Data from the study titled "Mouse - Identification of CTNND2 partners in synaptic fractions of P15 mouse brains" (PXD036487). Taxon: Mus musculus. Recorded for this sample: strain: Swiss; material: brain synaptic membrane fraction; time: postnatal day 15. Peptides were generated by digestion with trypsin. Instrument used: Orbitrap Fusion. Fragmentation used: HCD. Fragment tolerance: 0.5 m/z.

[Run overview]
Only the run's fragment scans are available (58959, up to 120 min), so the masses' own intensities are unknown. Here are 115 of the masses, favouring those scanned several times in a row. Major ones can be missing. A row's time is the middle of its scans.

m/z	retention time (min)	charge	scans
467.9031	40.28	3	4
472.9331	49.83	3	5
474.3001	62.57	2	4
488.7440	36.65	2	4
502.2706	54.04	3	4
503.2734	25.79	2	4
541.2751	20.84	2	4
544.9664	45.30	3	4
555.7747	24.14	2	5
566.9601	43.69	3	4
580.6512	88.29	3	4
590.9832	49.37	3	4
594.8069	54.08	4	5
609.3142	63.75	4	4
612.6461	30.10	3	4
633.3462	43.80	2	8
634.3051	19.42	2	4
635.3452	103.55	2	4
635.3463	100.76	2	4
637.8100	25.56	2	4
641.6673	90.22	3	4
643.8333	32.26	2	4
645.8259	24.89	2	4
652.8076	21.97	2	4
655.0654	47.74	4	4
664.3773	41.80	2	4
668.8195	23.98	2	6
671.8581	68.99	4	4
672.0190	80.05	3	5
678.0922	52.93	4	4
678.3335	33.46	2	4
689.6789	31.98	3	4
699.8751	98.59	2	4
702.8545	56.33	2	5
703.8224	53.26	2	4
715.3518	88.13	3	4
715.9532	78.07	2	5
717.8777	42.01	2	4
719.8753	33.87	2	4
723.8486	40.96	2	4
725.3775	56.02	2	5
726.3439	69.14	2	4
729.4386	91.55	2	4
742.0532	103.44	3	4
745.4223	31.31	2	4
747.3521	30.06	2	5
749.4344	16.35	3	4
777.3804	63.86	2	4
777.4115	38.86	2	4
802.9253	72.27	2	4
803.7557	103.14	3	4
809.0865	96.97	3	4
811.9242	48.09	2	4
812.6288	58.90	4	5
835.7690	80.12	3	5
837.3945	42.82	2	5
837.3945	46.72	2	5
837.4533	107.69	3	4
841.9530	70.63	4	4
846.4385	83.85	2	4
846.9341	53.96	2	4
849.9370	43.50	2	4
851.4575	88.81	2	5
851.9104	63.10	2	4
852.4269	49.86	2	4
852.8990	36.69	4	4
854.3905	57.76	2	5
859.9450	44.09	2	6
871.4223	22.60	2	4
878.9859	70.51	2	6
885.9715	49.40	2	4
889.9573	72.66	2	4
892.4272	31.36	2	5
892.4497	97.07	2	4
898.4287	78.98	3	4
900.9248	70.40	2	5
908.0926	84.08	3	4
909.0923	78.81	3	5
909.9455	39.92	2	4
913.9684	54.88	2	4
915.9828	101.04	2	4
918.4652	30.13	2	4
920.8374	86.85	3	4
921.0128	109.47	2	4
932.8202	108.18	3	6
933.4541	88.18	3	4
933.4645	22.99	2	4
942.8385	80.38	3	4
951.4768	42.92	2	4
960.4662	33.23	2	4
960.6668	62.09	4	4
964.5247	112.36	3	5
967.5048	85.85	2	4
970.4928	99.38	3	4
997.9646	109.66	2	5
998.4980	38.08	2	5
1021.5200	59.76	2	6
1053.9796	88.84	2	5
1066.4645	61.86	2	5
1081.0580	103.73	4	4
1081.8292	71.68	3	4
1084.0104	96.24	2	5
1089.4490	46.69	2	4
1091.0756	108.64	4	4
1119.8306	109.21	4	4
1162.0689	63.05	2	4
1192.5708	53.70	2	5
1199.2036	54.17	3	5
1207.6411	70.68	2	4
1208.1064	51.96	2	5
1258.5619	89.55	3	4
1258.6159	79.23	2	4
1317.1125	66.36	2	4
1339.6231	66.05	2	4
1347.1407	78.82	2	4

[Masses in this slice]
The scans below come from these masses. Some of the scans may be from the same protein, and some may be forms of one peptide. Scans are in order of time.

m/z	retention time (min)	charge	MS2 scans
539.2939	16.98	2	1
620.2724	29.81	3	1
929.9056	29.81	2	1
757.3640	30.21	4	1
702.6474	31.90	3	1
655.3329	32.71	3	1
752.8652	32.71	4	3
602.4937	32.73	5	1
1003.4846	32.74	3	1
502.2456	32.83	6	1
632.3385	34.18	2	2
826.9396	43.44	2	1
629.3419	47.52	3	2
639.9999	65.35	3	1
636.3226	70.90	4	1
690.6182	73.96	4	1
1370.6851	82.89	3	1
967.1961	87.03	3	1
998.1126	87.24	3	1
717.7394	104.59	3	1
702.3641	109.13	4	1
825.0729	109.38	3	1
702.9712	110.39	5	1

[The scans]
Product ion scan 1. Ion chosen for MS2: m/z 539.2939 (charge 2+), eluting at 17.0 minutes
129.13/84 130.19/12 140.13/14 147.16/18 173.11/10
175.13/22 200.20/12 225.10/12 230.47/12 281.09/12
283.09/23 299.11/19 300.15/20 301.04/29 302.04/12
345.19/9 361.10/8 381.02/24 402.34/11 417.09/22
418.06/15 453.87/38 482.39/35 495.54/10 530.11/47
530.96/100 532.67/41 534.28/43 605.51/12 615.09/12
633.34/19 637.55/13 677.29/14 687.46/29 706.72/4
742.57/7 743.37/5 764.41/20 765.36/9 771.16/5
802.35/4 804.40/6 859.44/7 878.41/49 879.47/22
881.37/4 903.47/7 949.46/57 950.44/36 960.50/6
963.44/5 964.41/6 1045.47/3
Best match: KANSFQQVR
Assignment confidence: firm, 99%
Also possible: nothing close
From: High affinity immunoglobulin gamma Fc receptor I (Fcgr1, P26151)
Peak labels: y(1) (175.13); y(3) (402.34); y(5) (677.29); y(6) (764.41); y(7) (878.41); y(8) (949.46); b(2) (200.20); b(7) (804.40); b(8) (903.47); precursor-H2O++ (530.11); y(6) M+1 (765.36); y(7) M+1 (879.47); y(8) M+1 (950.44)

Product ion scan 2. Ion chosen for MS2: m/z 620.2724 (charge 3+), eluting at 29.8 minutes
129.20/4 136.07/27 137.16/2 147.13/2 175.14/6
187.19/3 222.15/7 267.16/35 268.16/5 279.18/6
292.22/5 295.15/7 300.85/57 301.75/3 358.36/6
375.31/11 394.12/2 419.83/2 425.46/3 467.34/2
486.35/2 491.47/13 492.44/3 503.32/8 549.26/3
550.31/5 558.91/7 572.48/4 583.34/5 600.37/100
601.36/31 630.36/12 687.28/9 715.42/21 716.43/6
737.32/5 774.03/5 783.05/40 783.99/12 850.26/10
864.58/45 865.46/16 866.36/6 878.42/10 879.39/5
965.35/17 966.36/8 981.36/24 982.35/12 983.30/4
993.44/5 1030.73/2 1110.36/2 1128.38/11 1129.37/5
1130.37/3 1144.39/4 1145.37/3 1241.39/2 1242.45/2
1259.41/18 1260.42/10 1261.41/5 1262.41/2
Best match: MYGRDNEDYDPQTVR
Assignment confidence: firm, 99%
Also possible: nothing close
From: Ubiquitin carboxyl-terminal hydrolase 9X (Usp9x, P70398)
Peak labels: y(1) (175.14); y(3) (375.31); y(4) (503.32); y(5) (600.37); y(5)++ (300.85); y(6) (715.42); y(7) (878.42); y(8) (993.44); y(13)++ (783.05); y(14)++ (864.58); b(2) (295.15); b(6) (737.32); b(7) (866.36); b(8) (981.36); b(8)++ (491.47); b(9) (1144.39); b(10) (1259.41); b(10)++ (630.36); y(4)-NH3 (486.35); y(5)-NH3 (583.34); b(10)-NH3 (1242.45); a(2) (267.16); immonium Y (136.07); y(5) M+1 (601.36); y(6) M+1 (716.43); y(7) M+1 (879.39); b(8) M+1 (982.35); b(9) M+1 (1145.37); b(10) M+1 (1260.42)

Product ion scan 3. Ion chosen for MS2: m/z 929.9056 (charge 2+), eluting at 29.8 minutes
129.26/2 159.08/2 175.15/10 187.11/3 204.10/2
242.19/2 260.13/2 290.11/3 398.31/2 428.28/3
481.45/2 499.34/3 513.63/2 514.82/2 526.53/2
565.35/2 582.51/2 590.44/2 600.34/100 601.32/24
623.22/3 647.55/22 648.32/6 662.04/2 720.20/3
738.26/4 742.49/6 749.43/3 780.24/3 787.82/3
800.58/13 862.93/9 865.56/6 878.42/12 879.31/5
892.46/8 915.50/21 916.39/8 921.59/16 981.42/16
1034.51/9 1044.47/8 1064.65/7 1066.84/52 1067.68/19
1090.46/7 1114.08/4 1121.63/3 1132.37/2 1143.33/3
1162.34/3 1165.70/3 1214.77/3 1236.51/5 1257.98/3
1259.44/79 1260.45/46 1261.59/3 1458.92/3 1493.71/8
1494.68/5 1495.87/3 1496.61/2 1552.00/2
The same neutral mass as scan 2, at another charge and at about the same time. The peaks in common include scan 2's b(8), b(10), y(1), y(5) and y(7).
Best match: MYGRDNEDYDPQTVR
Assignment confidence: good, 90%
Also possible: nothing close
From: Ubiquitin carboxyl-terminal hydrolase 9X (Usp9x, P70398)
Peak labels: y(1) (175.15); y(5) (600.34); y(7) (878.42); y(10) (1236.51); b(5) (623.22); b(8) (981.42); b(10) (1259.44); b(6)-NH3 (720.20); y(5) M+1 (601.32); y(7) M+1 (879.31); b(10) M+1 (1260.45)

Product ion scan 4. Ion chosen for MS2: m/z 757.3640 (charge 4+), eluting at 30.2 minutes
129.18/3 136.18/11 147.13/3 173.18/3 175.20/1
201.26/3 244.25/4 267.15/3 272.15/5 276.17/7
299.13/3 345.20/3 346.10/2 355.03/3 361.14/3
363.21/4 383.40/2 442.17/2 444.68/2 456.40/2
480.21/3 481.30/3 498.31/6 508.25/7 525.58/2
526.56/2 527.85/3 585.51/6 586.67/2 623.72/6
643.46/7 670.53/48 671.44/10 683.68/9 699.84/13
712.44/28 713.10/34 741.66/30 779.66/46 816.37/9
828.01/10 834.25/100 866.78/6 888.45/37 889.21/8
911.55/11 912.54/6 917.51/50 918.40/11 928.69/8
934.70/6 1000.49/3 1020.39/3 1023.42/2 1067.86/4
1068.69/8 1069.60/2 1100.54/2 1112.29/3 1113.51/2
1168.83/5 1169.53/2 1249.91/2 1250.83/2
Best match: AGM[Oxidation]SYYNSPGLHVQHMGASHGITRPSPR with an M+2 precursor
Assignment confidence: good, 90%
Also possible: AGM[Oxidation]SYYN[Deamidated]SPGLHVQHMGASHGITRPSPR with an M+1 precursor, speculative, 5%
The extra dalton could be deamidation or an isotope peak.
From: Coiled-coil domain-containing protein 6 (Ccdc6, D3YZP9)
Peak labels (first sequence): y(1) (175.20); y(2) (272.15); y(4) (456.40); y(9) (1020.39); y(13)++ (683.68); y(15)++ (816.37); y(17)++ (934.70); y(20)+++ (712.44); y(21)+++ (741.66); y(22)++ (1168.83); y(22)+++ (779.66); y(23)+++ (834.25); y(24)+++ (888.45); y(25)+++ (917.51); b(2) (129.18); b(3) (276.17); b(4) (363.21); y(23)-H2O+++ (828.01); b(5)-H2O (508.25); y(25)-H2O+++ or y(25)-NH3+++ (911.55); immonium Y (136.18)

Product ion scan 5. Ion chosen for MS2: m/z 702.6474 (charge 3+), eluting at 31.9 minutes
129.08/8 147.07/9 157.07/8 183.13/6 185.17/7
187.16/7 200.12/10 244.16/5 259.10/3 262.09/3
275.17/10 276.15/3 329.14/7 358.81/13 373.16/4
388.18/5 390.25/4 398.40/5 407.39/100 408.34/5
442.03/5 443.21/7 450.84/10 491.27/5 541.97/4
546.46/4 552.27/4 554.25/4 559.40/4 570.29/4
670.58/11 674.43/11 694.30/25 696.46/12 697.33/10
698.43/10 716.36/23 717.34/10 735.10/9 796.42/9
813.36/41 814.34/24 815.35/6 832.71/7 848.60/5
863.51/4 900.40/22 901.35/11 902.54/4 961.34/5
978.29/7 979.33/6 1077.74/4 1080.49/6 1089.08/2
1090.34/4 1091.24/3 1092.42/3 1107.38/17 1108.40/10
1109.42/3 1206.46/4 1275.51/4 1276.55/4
Best match: AQENYEGGEEVSPPQTKDQ
Assignment confidence: firm, 99%
Also possible: nothing close
From: a variant or close relative of Ubiquitin carboxyl-terminal hydrolase 9X (Usp9x, P70398)
Peak labels: y(1) (147.07); y(2) (262.09); y(3) (390.25); y(6) (716.36); y(6)++ (358.81); y(7) (813.36); y(7)++ (407.39); y(8) (900.40); y(8)++ (450.84); b(2) (200.12); b(3) (329.14); b(4) (443.21); b(9) (978.29); b(10) (1107.38); b(10)++ (554.25); b(11) (1206.46); y(1)-H2O (129.08); y(3)-NH3 (373.16); y(7)-NH3 (796.42); b(2)-NH3 (183.13); b(9)-NH3 (961.34); b(10)-NH3 (1090.34); b(12)-H2O (1275.51); y(6) M+1 (717.34); y(7) M+1 (814.34); y(8) M+1 (901.35); b(10)-NH3 M+1 (1091.24); b(10) M+1 (1108.40)

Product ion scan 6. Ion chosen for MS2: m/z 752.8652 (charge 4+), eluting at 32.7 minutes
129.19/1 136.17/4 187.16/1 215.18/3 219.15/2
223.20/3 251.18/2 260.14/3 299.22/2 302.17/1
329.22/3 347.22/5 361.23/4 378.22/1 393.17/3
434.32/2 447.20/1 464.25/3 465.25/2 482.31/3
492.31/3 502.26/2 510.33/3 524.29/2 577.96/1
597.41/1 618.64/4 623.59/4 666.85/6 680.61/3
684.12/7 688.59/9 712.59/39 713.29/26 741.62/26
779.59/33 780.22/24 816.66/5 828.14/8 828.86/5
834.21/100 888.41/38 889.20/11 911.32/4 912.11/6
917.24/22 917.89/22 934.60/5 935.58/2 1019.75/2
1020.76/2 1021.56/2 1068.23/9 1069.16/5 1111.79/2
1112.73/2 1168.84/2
Best match: AGMSYYNSPGLHVQHMGASHGITRPSPR
Assignment confidence: firm, 99%
Also possible: nothing close
From: Coiled-coil domain-containing protein 6 (Ccdc6, D3YZP9)
Peak labels: y(6) (713.29); y(9) (1020.76); y(15)++ (816.66); y(17)++ (934.60); y(20)++ (1068.23); y(20)+++ (712.59); y(21)++ (1111.79); y(21)+++ (741.62); y(22)++ (1168.84); y(22)+++ (779.59); y(23)+++ (834.21); y(24)+++ (888.41); y(25)+++ (917.24); b(3) (260.14); b(4) (347.22); b(5) (510.33); b(4)-H2O (329.22); b(5)-H2O (492.31); y(23)-H2O+++ or y(23)-NH3+++ (828.14); immonium Y (136.17)

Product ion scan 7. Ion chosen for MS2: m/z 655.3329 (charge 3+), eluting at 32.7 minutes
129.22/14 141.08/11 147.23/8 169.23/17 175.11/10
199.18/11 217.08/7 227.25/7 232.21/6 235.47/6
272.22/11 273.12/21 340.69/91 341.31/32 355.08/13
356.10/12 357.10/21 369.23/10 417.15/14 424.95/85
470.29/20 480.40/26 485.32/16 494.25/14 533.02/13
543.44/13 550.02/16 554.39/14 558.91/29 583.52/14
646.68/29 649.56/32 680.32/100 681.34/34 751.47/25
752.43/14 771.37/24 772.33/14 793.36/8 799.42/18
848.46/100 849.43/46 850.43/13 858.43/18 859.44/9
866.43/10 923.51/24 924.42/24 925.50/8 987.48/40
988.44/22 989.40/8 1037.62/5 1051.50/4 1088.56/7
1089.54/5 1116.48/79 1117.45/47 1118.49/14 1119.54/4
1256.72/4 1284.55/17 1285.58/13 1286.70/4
Best match: LDRGTLDSEEPAPLTHGR
Assignment confidence: firm, 99%
Also possible: nothing close
From: Inhibitory synaptic factor 2A (Insyn2a, Q3USH1)
Peak labels: y(1) (175.11); y(2) (232.21); y(3) (369.23); y(4) (470.29); y(4)++ (235.47); y(6) (680.32); y(6)++ (340.69); y(7) (751.47); y(8) (848.46); y(8)++ (424.95); b(5)++ (272.22); b(7) (771.37); b(8) (858.43); b(9) (987.48); b(9)++ (494.25); b(10) (1116.48); b(10)++ (558.91); b(12) (1284.55); y(9)-H2O++ (480.40); b(9)-H2O++ (485.32); precursor-H2O+++ (649.56); y(6) M+1 (681.34); y(7) M+1 (752.43); b(7) M+1 (772.33); y(8) M+1 (849.43); b(8) M+1 (859.44); b(9) M+1 (988.44); b(10) M+1 (1117.45); b(12) M+1 (1285.58)

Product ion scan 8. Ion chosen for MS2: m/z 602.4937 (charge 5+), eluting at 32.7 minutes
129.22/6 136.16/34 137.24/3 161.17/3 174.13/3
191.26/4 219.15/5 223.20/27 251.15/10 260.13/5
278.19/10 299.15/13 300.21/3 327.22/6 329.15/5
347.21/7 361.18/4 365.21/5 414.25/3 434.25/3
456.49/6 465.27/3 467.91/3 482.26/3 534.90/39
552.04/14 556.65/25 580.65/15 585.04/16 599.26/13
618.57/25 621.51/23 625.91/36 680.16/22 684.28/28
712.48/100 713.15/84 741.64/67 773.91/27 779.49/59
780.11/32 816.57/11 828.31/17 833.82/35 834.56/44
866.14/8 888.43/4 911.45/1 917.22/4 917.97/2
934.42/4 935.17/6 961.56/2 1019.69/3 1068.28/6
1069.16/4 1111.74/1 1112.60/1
Same neutral mass as scan 6, at another charge and at about the same time. Recurring here: that scan's y(15)++, y(17)++, y(20)++, y(20)+++, y(21)+++, y(22)+++, y(23)+++ and y(25)+++.
Best match: AGMSYYNSPGLHVQHMGASHGITRPSPR
Assignment confidence: firm, 99%
Also possible: nothing close
From: Coiled-coil domain-containing protein 6 (Ccdc6, D3YZP9)
Peak labels: y(6) (713.15); y(12)++ (618.57); y(13)++ (684.28); y(15)++ (816.57); y(16)++ (866.14); y(17)++ (934.42); y(19)++ (1019.69); y(19)+++ (680.16); y(20)++ (1068.28); y(20)+++ (712.48); y(21)+++ (741.64); y(22)+++ (779.49); y(23)+++ (833.82); y(25)+++ (917.22); b(2) (129.22); b(3) (260.13); b(4) (347.21); b(4)-H2O (329.15); a(5) (482.26); precursor-H2O^5 (599.26); immonium Y (136.16)

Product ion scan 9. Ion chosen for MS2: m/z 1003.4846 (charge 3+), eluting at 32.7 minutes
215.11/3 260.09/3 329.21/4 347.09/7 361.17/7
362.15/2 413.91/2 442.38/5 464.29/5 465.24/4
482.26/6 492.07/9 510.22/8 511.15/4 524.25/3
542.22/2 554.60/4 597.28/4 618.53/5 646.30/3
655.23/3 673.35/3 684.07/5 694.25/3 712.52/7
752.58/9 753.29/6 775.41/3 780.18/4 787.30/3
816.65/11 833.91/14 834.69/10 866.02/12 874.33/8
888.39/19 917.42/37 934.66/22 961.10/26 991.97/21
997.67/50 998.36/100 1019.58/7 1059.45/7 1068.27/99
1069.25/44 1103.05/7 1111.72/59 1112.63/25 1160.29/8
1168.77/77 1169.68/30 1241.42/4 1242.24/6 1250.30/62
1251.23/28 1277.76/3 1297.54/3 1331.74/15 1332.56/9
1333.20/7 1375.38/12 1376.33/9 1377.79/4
Same neutral mass as scan 8, at another charge and at about the same time. The peaks in common include that scan's y(13)++, y(15)++, y(16)++, y(17)++, y(19)++, y(20)++, y(23)+++ and y(25)+++.
Best match: AGMSYYNSPGLHVQHMGASHGITRPSPR
Assignment confidence: firm, 99%
Also possible: nothing close
From: Coiled-coil domain-containing protein 6 (Ccdc6, D3YZP9)
Peak labels: y(7)++ (413.91); y(8)++ (442.38); y(12)++ (618.53); y(13)++ (684.07); y(14)++ (752.58); y(15)++ (816.65); y(16)++ (866.02); y(17)++ (934.66); y(19)++ (1019.58); y(20)++ (1068.27); y(21)++ (1111.72); y(22)++ (1168.77); y(23)++ (1250.30); y(23)+++ (833.91); y(24)++ (1331.74); y(24)+++ (888.39); y(25)++ (1375.38); y(25)+++ (917.42); y(26)+++ (961.10); b(3) (260.09); b(4) (347.09); b(5) (510.22); b(6) (673.35); b(7) (787.30); b(8) (874.33); b(13) (1377.79); b(14)++ (753.29); b(4)-H2O (329.21); b(5)-H2O (492.07); a(5) (482.26); precursor-H2O+++ (997.67)

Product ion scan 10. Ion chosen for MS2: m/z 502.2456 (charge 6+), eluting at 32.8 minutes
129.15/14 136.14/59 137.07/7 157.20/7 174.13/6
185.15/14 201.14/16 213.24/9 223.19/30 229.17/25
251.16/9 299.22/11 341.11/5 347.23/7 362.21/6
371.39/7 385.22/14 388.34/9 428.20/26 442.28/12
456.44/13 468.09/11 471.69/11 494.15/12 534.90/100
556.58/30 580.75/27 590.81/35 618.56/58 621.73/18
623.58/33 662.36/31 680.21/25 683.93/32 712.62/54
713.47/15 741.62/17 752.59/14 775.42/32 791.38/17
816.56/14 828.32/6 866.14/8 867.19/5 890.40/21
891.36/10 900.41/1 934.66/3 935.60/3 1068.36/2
The same neutral mass as scan 6, in a different charge state and at about the same time. Shared peaks include that scan's b(4), y(15)++, y(17)++, y(20)+++ and y(21)+++.
Best match: AGMSYYNSPGLHVQHMGASHGITRPSPR
Assignment confidence: firm, 99%
Also possible: nothing close
From: Coiled-coil domain-containing protein 6 (Ccdc6, D3YZP9)
Peak labels: y(4) (456.44); y(8)++ (442.28); y(12)++ (618.56); y(13)++ (683.93); y(14)++ (752.59); y(15)++ (816.56); y(16)++ (866.14); y(17)++ (934.66); y(17)+++ (623.58); y(19)+++ (680.21); y(20)+++ (712.62); y(21)+++ (741.62); b(2) (129.15); b(4) (347.23); b(4)++ (174.13); y(1)-H2O (157.20); y(3)-H2O (341.11); immonium Y (136.14)

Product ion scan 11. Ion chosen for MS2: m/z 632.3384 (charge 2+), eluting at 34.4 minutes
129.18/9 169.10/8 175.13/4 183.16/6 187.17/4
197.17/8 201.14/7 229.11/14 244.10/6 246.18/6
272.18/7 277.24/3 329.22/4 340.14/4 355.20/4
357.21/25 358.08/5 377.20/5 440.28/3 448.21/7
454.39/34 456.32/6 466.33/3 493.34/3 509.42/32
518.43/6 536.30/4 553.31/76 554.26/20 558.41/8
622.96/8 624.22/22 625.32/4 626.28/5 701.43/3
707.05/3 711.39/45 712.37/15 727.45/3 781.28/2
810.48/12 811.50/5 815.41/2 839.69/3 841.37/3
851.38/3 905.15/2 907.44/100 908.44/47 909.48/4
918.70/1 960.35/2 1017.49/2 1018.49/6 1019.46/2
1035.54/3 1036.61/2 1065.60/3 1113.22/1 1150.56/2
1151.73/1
Best match: LDQPVSAPPSPR
Assignment confidence: firm, 99%
Also possible: nothing close
From: Coiled-coil domain-containing protein 6 (Ccdc6, D3YZP9)
Peak labels: y(1) (175.13); y(2) (272.18); y(4) (456.32); y(6) (624.22); y(7) (711.39); y(8) (810.48); y(9) (907.44); y(10) (1035.54); y(10)++ (518.43); y(11) (1150.56); b(2) (229.11); b(3) (357.21); y(10)-H2O (1017.49); y(10)-NH3 (1018.49); y(10)-H2O++ (509.42); b(3)-NH3 (340.14); a(2) (201.14); a(3) (329.22); y(9)++ or b(4) (454.39); y(5) or b(5) (553.31); b(3) M+1 (358.08); y(6) M+1 (625.32); y(7) M+1 (712.37); y(8) M+1 (811.50); y(9) M+1 (908.44); y(10)-NH3 M+1 (1019.46); y(10) M+1 (1036.61); y(11) M+1 (1151.73)

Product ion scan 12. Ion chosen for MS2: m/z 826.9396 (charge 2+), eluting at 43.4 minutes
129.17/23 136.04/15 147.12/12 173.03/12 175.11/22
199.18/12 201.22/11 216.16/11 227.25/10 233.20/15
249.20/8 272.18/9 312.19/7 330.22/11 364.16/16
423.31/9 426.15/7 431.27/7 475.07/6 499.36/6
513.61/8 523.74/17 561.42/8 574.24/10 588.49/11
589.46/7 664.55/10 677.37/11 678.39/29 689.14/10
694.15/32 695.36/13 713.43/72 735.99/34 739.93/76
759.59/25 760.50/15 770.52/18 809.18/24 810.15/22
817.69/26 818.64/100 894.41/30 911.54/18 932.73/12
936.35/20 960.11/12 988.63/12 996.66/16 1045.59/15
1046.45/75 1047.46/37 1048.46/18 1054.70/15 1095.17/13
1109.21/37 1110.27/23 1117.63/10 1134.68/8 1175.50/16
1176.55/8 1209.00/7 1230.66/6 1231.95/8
Best match: HERIENDVATILSR
Assignment confidence: firm, 99%
Also possible: nothing close
From: Actin-binding protein WASF1 (Wasf1, Q8R5H6)
Peak labels: y(1) (175.11); y(7) (759.59); y(9) (988.63); y(10) (1117.63); y(11) (1230.66); y(12)++ (694.15); b(3) (423.31); b(7) (894.41); b(13)++ (739.93); b(2)-H2O (249.20); b(9)-H2O (1046.45); y(7) M+1 (760.50); b(9)-H2O M+1 (1047.46)

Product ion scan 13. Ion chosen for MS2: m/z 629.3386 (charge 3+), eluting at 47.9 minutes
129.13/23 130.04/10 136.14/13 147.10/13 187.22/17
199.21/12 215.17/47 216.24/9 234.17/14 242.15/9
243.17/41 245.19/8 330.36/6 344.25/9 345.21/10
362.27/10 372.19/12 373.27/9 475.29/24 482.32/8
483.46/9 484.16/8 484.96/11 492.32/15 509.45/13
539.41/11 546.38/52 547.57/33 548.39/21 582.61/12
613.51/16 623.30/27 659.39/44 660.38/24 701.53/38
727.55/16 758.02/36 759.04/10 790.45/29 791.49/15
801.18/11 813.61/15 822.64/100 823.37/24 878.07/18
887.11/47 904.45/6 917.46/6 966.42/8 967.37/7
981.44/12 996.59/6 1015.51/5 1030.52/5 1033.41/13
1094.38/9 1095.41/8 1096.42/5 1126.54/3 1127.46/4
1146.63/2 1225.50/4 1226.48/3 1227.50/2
Best match: LEELTNRLASLQQENK
Assignment confidence: firm, 99%
Also possible: nothing close
From: Coiled-coil domain-containing protein 6 (Ccdc6, D3YZP9)
Peak labels: y(1) (147.10); y(8) (917.46); y(9) (1030.52); y(12)++ (701.53); y(13)++ (758.02); y(14)++ (822.64); y(15)++ (887.11); b(3) (372.19); b(10) (1127.46); y(1)-H2O (129.13); y(15)-H2O++ (878.07); a(2) (215.17); a(3) (344.25); b(2) or y(2)-H2O (243.17); b(14)++ or y(14)-H2O++ (813.61); precursor-H2O+++ (623.30)

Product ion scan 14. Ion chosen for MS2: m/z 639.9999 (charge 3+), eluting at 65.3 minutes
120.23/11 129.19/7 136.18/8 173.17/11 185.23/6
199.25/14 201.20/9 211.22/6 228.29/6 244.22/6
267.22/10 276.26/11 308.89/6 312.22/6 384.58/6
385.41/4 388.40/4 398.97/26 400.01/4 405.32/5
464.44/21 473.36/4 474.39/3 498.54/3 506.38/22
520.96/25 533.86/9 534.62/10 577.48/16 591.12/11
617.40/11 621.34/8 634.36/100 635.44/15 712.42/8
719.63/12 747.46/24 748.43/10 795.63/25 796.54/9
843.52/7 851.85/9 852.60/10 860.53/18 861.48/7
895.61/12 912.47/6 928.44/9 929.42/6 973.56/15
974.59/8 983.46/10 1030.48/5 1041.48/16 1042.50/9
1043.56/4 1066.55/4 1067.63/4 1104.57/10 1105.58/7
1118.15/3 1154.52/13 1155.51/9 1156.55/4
Best match: QSISNFHMLLLQTETR
Assignment confidence: firm, 99%
Also possible: nothing close
From: Formin-binding protein 4 (Fnbp4, Q6ZQ03)
Peak labels: y(2) (276.26); y(3) (405.32); y(4) (506.38); y(5) (634.36); y(6) (747.46); y(7) (860.53); y(8) (973.56); y(9) (1104.57); y(10)++ (621.34); y(13)++ (795.63); y(14)++ (851.85); y(15)++ (895.61); b(8)++ (473.36); y(5)-NH3 (617.40); b(3)-NH3 (312.22); b(8)-NH3 (928.44); b(8)-H2O++ (464.44); b(9)-NH3 (1041.48); b(9)-H2O++ (520.96); b(10)-H2O++ (577.48); immonium F (120.23); y(5) M+1 (635.44); y(6) M+1 (748.43); y(7) M+1 (861.48); b(8)-NH3 M+1 (929.42); y(8) M+1 (974.59); b(9)-NH3 M+1 (1042.50); y(9) M+1 (1105.58)

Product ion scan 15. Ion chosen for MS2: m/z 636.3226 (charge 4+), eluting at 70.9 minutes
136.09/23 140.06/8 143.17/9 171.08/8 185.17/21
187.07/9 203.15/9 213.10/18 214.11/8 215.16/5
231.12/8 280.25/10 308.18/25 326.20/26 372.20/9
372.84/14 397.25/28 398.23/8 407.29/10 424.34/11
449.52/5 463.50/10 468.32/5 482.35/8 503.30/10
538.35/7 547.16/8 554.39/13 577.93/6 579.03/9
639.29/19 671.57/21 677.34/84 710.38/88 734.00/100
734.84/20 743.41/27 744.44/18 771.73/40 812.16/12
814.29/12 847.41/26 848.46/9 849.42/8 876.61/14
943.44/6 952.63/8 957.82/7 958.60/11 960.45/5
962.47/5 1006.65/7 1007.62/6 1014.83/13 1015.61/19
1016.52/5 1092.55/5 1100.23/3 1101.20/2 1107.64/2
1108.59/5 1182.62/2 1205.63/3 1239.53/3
Best match: ETLAVNYEKEEEFLTNELSRK
Assignment confidence: firm, 99%
Also possible: nothing close
From: Coiled-coil domain-containing protein 6 (Ccdc6, D3YZP9)
Peak labels: y(4) (503.30); y(7) (847.41); y(7)++ (424.34); y(8) (960.45); y(9) (1107.64); y(9)++ (554.39); y(13)++ (812.16); y(14)++ (876.61); y(15)+++ (639.29); y(16)++ (1014.83); y(16)+++ (677.34); y(17)+++ (710.38); y(18)++ (1100.23); y(18)+++ (734.00); y(19)+++ (771.73); b(2) (231.12); y(3)-H2O (372.20); y(8)-NH3 (943.44); b(2)-H2O (213.10); b(3)-H2O (326.20); b(4)-H2O (397.25); a(2) (203.15); immonium Y (136.09); b(4)-H2O M+1 (398.23)

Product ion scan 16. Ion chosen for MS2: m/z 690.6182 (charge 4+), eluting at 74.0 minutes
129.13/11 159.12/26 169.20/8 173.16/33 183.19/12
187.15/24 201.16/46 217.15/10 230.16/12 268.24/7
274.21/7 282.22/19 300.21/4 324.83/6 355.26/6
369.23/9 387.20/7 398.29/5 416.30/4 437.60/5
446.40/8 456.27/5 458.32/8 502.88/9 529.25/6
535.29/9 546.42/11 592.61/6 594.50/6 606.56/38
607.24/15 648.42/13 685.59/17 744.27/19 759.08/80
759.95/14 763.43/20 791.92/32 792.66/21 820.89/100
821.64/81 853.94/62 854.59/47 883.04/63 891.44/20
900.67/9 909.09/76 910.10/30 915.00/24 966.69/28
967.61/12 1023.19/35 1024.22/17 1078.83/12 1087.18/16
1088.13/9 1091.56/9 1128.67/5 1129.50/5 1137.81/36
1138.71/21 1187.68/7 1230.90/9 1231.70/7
Best match: LSVSVTQLDPKEEELSLQDITMRK
Assignment confidence: firm, 99%
Also possible: nothing close
From: Actin-binding protein WASF1 (Wasf1, Q8R5H6)
Peak labels: y(4) (535.29); y(4)++ (268.24); y(5) (648.42); y(5)++ (324.83); y(6) (763.43); y(7) (891.44); y(7)++ (446.40); y(8)++ (502.88); y(9) (1091.56); y(9)++ (546.42); y(15)++ (909.09); y(15)+++ (606.56); y(16)++ (966.69); y(17)++ (1023.19); y(18)++ (1087.18); y(19)++ (1137.81); y(19)+++ (759.08); y(20)+++ (791.92); y(21)++ (1230.90); y(21)+++ (820.89); y(22)+++ (853.94); y(23)+++ (883.04); b(2) (201.16); b(3) (300.21); b(4) (387.20); y(1)-H2O (129.13); y(3)-H2O (416.30); y(19)-H2O++ (1128.67); b(2)-H2O (183.19); b(3)-H2O (282.22); b(4)-H2O (369.23); a(2) (173.16); a(5) (458.32)

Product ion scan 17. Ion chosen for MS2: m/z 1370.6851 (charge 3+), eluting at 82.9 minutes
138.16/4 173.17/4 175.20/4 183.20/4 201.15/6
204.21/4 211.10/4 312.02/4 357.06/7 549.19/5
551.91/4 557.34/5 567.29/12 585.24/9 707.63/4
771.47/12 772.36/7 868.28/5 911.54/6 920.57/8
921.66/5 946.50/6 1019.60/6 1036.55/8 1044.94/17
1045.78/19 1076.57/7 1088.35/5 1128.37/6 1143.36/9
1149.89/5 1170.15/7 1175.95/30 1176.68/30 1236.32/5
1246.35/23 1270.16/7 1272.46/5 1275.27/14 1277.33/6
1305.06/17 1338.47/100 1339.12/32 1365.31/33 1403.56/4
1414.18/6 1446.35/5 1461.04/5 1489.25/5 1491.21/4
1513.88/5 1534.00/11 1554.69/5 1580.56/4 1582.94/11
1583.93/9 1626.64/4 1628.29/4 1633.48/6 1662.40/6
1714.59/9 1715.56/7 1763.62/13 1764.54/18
Best match: TVSSPIPYTPSPSSSRPIS[Phospho]PGLSYASHTVGFTPPTSLTR
Assignment confidence: tentative, 40%
Also possible: TVSSPIPYTPS[Phospho]PSSSRPISPGLSYASHTVGFTPPTSLTR, speculative, 25%; TVSSPIPYTPSPSSS[Phospho]RPISPGLSYASHTVGFTPPTSLTR, speculative, 10%; TVSSPIPYTPSPSS[Phospho]SRPISPGLSYASHTVGFTPPTSLTR, speculative, 10%
The doubt is over which residue is modified.
From: Coiled-coil domain-containing protein 6 (Ccdc6, D3YZP9)
Peak labels (first sequence): y(1) (175.20); y(7) (771.47); y(9) (1019.60); y(10) (1076.57); y(13)++ (707.63); y(17)++ (911.54); y(20)++ (1044.94); y(30)++ (1582.94); y(31)++ (1633.48); y(33)++ (1763.62); y(36)+++ (1275.27); b(2) (201.15); b(6) (585.24); b(9) (946.50); b(24)++ (1270.16); b(2)-H2O (183.20); b(4)-H2O (357.06); b(6)-H2O (567.29); a(2) (173.17); a(6) (557.34); y(33)+++ or y(11) (1175.95); y(35)+++ or b(37)-H3PO4+++ (1246.35); y(30)-H3PO4++ or y(29)++ (1534.00); y(33)-H3PO4++ or y(32)++ (1714.59); precursor-H3PO4+++ (1338.47); y(7) M+1 (772.36)

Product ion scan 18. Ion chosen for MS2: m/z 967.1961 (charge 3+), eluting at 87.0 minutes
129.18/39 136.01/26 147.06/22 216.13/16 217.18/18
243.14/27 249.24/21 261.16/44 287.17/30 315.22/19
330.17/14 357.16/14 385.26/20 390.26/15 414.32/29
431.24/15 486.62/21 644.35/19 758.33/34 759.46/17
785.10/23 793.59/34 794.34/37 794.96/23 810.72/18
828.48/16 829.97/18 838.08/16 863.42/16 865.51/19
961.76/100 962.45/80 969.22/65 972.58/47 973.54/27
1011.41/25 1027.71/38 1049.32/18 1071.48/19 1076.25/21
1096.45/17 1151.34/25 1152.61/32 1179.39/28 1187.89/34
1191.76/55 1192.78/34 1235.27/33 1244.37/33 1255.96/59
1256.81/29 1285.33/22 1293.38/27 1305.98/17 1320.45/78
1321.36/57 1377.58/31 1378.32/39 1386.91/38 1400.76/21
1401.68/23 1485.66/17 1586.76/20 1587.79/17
Best match: SGGIVISPFRLEELTNRLASLQQENK
Assignment confidence: good, 90%
Also possible: nothing close
From: Coiled-coil domain-containing protein 6 (Ccdc6, D3YZP9)
Peak labels: y(1) (147.06); y(2) (261.16); y(3) (390.26); y(12) (1401.68); y(13)++ (758.33); y(22)++ (1293.38); y(24)++ (1378.32); b(4) (315.22); b(5) (414.32); b(19)++ (1027.71); b(20)++ (1071.48); b(22)++ (1191.76); b(22)+++ (794.96); b(23)++ (1255.96); b(24)++ (1320.45); b(25)++ (1377.58); y(1)-H2O (129.18); y(2)-H2O (243.14); y(7)-H2O (828.48); a(4) (287.17)

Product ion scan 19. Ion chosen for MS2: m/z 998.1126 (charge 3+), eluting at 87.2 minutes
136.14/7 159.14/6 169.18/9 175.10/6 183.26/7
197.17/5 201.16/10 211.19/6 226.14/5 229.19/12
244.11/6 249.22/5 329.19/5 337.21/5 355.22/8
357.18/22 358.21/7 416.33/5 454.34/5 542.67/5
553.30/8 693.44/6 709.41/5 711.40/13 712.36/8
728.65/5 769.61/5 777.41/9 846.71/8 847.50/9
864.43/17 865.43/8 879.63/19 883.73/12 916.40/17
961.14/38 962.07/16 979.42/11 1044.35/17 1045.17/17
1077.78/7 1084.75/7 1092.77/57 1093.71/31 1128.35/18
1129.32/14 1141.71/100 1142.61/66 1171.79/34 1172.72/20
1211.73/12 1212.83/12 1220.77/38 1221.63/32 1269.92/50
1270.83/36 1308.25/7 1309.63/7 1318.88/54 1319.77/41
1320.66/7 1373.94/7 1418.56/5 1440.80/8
Compared with scan 11, the neutral mass is about 1728.65 Da heavier. Recurring here: scan 11's b(2), b(3) and y(1).
Best match: LDQPVSAPPS[Phospho]PRDISMEIDSPENMMR
Assignment confidence: good, 95%
Also possible: nothing close
From: Coiled-coil domain-containing protein 6 (Ccdc6, D3YZP9)
Peak labels: y(1) (175.10); y(6) (777.41); y(7) (864.43); y(8) (979.42); y(16)++ (961.14); y(19)++ (1141.71); y(21)++ (1220.77); y(23)++ (1318.88); y(23)+++ (879.63); b(2) (229.19); b(3) (357.18); b(4) (454.34); b(5) (553.30); b(7) (711.40); b(13) (1440.80); y(20)-H3PO4++ (1128.35); y(21)-H3PO4++ (1171.79); y(21)-H2O++ (1211.73); y(23)-H2O++ (1309.63); b(2)-H2O (211.19); b(7)-H2O (693.44); b(14)-H3PO4++ (728.65); a(2) (201.16); a(3) (329.19); y(17)++ or y(18)-H3PO4++ (1044.35); y(19)-H3PO4++ or y(18)++ (1092.77); b(3) M+1 (358.21); b(7) M+1 (712.36); y(7) M+1 (865.43)

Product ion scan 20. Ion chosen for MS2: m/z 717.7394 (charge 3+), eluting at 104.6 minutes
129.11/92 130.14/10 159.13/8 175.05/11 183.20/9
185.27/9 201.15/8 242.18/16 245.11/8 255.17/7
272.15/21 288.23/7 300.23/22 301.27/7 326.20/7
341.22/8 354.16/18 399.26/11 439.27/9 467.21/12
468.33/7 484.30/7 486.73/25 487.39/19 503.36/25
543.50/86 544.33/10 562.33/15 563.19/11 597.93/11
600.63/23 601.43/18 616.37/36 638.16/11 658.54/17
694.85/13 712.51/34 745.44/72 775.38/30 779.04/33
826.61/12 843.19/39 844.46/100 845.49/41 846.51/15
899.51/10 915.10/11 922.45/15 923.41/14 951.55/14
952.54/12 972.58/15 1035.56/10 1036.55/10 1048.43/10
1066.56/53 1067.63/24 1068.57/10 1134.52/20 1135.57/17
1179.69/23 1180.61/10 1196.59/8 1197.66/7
Best match: EE[Dehydrated]LLKQLDDLKVELSQLR
Assignment confidence: tentative, 50%
Also possible: E[Dehydrated]ELLKQLDDLKVELSQLR, speculative, 35%
The doubt is over which residue is modified.
From: Large ribosomal subunit protein uL29 (Rpl35, Q6ZWV7)
Peak labels (first sequence): y(1) (175.05); y(2) (288.23); y(4) (503.36); y(5) (616.37); y(6) (745.44); y(7) (844.46); y(8) (972.58); y(9)++ (543.50); y(11)++ (658.54); y(13)++ (779.04); y(14)++ (843.19); y(15)++ (899.51); b(3) (354.16); b(4) (467.21); b(8) (951.55); b(9) (1066.56); b(10) (1179.69); y(3)-NH3 (399.26); a(3) (326.20); a(4) or y(11)+++ (439.27); y(7) M+1 (845.49); b(9) M+1 (1067.63); b(10) M+1 (1180.61)

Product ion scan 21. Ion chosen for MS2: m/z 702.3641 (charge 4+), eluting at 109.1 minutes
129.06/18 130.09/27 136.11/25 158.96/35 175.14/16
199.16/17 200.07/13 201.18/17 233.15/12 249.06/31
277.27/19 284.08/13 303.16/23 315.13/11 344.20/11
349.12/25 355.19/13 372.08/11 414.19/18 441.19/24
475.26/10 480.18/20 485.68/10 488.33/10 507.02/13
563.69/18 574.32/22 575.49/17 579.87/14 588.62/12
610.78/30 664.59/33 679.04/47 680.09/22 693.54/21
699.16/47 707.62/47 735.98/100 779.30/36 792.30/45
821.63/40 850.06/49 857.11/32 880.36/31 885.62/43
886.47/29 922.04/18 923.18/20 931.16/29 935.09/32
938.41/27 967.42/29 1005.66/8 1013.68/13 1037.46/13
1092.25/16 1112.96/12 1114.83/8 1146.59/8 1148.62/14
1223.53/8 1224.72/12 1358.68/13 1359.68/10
Best match: YISFLWQVADLGSSLNMPPLRDGAR
Assignment confidence: firm, 99%
Also possible: nothing close
From: Ubiquitin carboxyl-terminal hydrolase 9X (Usp9x, P70398)
Peak labels: y(1) (175.14); y(3) (303.16); y(5) (574.32); y(6)++ (344.20); y(9)++ (507.02); y(13)++ (707.62); y(14)++ (735.98); y(15)++ (792.30); y(16)++ (850.06); y(17)++ (885.62); y(18)++ (935.09); y(20)++ (1092.25); y(21)++ (1148.62); b(2) (277.27); b(7) (938.41); b(8) (1037.46); b(10) (1223.53); a(2) (249.06); immonium Y (136.11); immonium W (158.96)

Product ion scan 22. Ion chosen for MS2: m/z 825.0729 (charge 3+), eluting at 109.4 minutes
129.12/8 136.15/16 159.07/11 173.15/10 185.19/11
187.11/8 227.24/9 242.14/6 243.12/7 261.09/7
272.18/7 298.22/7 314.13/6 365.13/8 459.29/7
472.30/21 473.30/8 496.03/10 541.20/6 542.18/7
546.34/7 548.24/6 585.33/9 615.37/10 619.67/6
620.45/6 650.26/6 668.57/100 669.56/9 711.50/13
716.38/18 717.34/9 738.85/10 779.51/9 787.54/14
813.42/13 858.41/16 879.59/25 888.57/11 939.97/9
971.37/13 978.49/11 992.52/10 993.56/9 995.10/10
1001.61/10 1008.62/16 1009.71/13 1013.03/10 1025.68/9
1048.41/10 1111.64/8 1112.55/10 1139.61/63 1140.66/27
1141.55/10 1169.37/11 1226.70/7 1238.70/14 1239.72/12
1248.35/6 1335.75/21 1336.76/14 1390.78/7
Best match: NAGATCYMNSVIQQLYMIPSIR
Assignment confidence: firm, 99%
Also possible: nothing close
From: Ubiquitin carboxyl-terminal hydrolase 9X (Usp9x, P70398) (or a close relative)
Peak labels: y(4) (472.30); y(5) (585.33); y(6) (716.38); y(8) (992.52); y(16)++ (978.49); b(3) (243.12); b(4) (314.13); b(11) (1112.55); b(18)++ (1001.61); b(13)-H2O++ (668.57); y(7) or b(16)++ (879.59); immonium Y (136.15); y(4) M+1 (473.30); y(6) M+1 (717.34)

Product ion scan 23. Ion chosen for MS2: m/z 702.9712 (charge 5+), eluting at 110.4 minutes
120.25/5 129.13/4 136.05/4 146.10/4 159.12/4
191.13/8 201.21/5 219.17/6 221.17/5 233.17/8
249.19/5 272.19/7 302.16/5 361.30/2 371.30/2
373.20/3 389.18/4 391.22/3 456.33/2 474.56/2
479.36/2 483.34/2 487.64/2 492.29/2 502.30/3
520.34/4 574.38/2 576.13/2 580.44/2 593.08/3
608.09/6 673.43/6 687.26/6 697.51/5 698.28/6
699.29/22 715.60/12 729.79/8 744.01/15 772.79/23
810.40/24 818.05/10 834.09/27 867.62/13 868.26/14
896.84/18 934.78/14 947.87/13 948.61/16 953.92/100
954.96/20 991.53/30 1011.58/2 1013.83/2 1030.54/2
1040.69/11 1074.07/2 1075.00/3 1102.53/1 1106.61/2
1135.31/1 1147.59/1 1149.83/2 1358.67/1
Best match: AVSLVINLGSGAFEALVEPVNGKFNDNAWHDVK
Assignment confidence: tentative, 50%
Also possible: nothing close
From: Neurexin-1 (Nrxn1, Q9CS84) (or a close relative), if the peptide is right
Peak labels: y(3) (361.30); b(4) (371.30); b(7) (697.51); b(8) (810.40); b(9) (867.62); b(11) (1011.58); b(15)++ (715.60); b(19)++ (934.78); y(1)-H2O (129.13); immonium F (120.25); immonium W (159.12)

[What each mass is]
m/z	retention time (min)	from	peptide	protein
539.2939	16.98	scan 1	KANSFQQVR	Fcgr1
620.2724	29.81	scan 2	MYGRDNEDYDPQTVR	Usp9x
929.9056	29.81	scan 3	MYGRDNEDYDPQTVR	Usp9x
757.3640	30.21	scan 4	AGM[Oxidation]SYYNSPGLHVQHMGASHGITRPSPR with an M+2 precursor	Ccdc6
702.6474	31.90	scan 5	AQENYEGGEEVSPPQTKDQ	a variant or close relative of Usp9x
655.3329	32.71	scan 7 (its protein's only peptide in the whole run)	LDRGTLDSEEPAPLTHGR	Insyn2a (rests on one peptide)
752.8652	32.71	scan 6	AGMSYYNSPGLHVQHMGASHGITRPSPR	Ccdc6
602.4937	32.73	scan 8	AGMSYYNSPGLHVQHMGASHGITRPSPR	Ccdc6
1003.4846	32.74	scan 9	AGMSYYNSPGLHVQHMGASHGITRPSPR	Ccdc6
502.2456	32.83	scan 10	AGMSYYNSPGLHVQHMGASHGITRPSPR	Ccdc6
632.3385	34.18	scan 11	LDQPVSAPPSPR	Ccdc6
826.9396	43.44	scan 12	HERIENDVATILSR	Wasf1
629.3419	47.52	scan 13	LEELTNRLASLQQENK	Ccdc6
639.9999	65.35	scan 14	QSISNFHMLLLQTETR	Fnbp4
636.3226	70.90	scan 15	ETLAVNYEKEEEFLTNELSRK	Ccdc6
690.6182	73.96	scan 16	LSVSVTQLDPKEEELSLQDITMRK	Wasf1
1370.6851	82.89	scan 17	TVSSPIPYTPSPSSSRPIS[Phospho]PGLSYASHTVGFTPPTSLTR (site uncertain)	Ccdc6
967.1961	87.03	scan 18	SGGIVISPFRLEELTNRLASLQQENK	Ccdc6
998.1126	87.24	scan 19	LDQPVSAPPS[Phospho]PRDISMEIDSPENMMR	Ccdc6
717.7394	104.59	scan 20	EE[Dehydrated]LLKQLDDLKVELSQLR (site uncertain)	Rpl35
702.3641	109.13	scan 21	YISFLWQVADLGSSLNMPPLRDGAR	Usp9x
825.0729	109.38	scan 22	NAGATCYMNSVIQQLYMIPSIR	Usp9x (or a close relative)
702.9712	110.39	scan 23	AVSLVINLGSGAFEALVEPVNGKFNDNAWHDVK (uncertain)	Nrxn1 (or a close relative), if the peptide is right

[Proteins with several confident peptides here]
- Scans 2, 3, 5, 21 and 22: 4 peptides of Ubiquitin carboxyl-terminal hydrolase 9X (Usp9x, P70398) or of its close relatives.
- Scans 4, 6, 8, 9, 10, 11, 13, 15, 17, 18 and 19: 7 peptides of Coiled-coil domain-containing protein 6 (Ccdc6, D3YZP9). These scans cover residues 39-64, 121-141, 228-253 and 342-408 of its 469 residues.
- Scans 12 and 16: 2 peptides of Actin-binding protein WASF1 (Wasf1, Q8R5H6). These scans cover residues 76-99 and 524-537 of its 559 residues.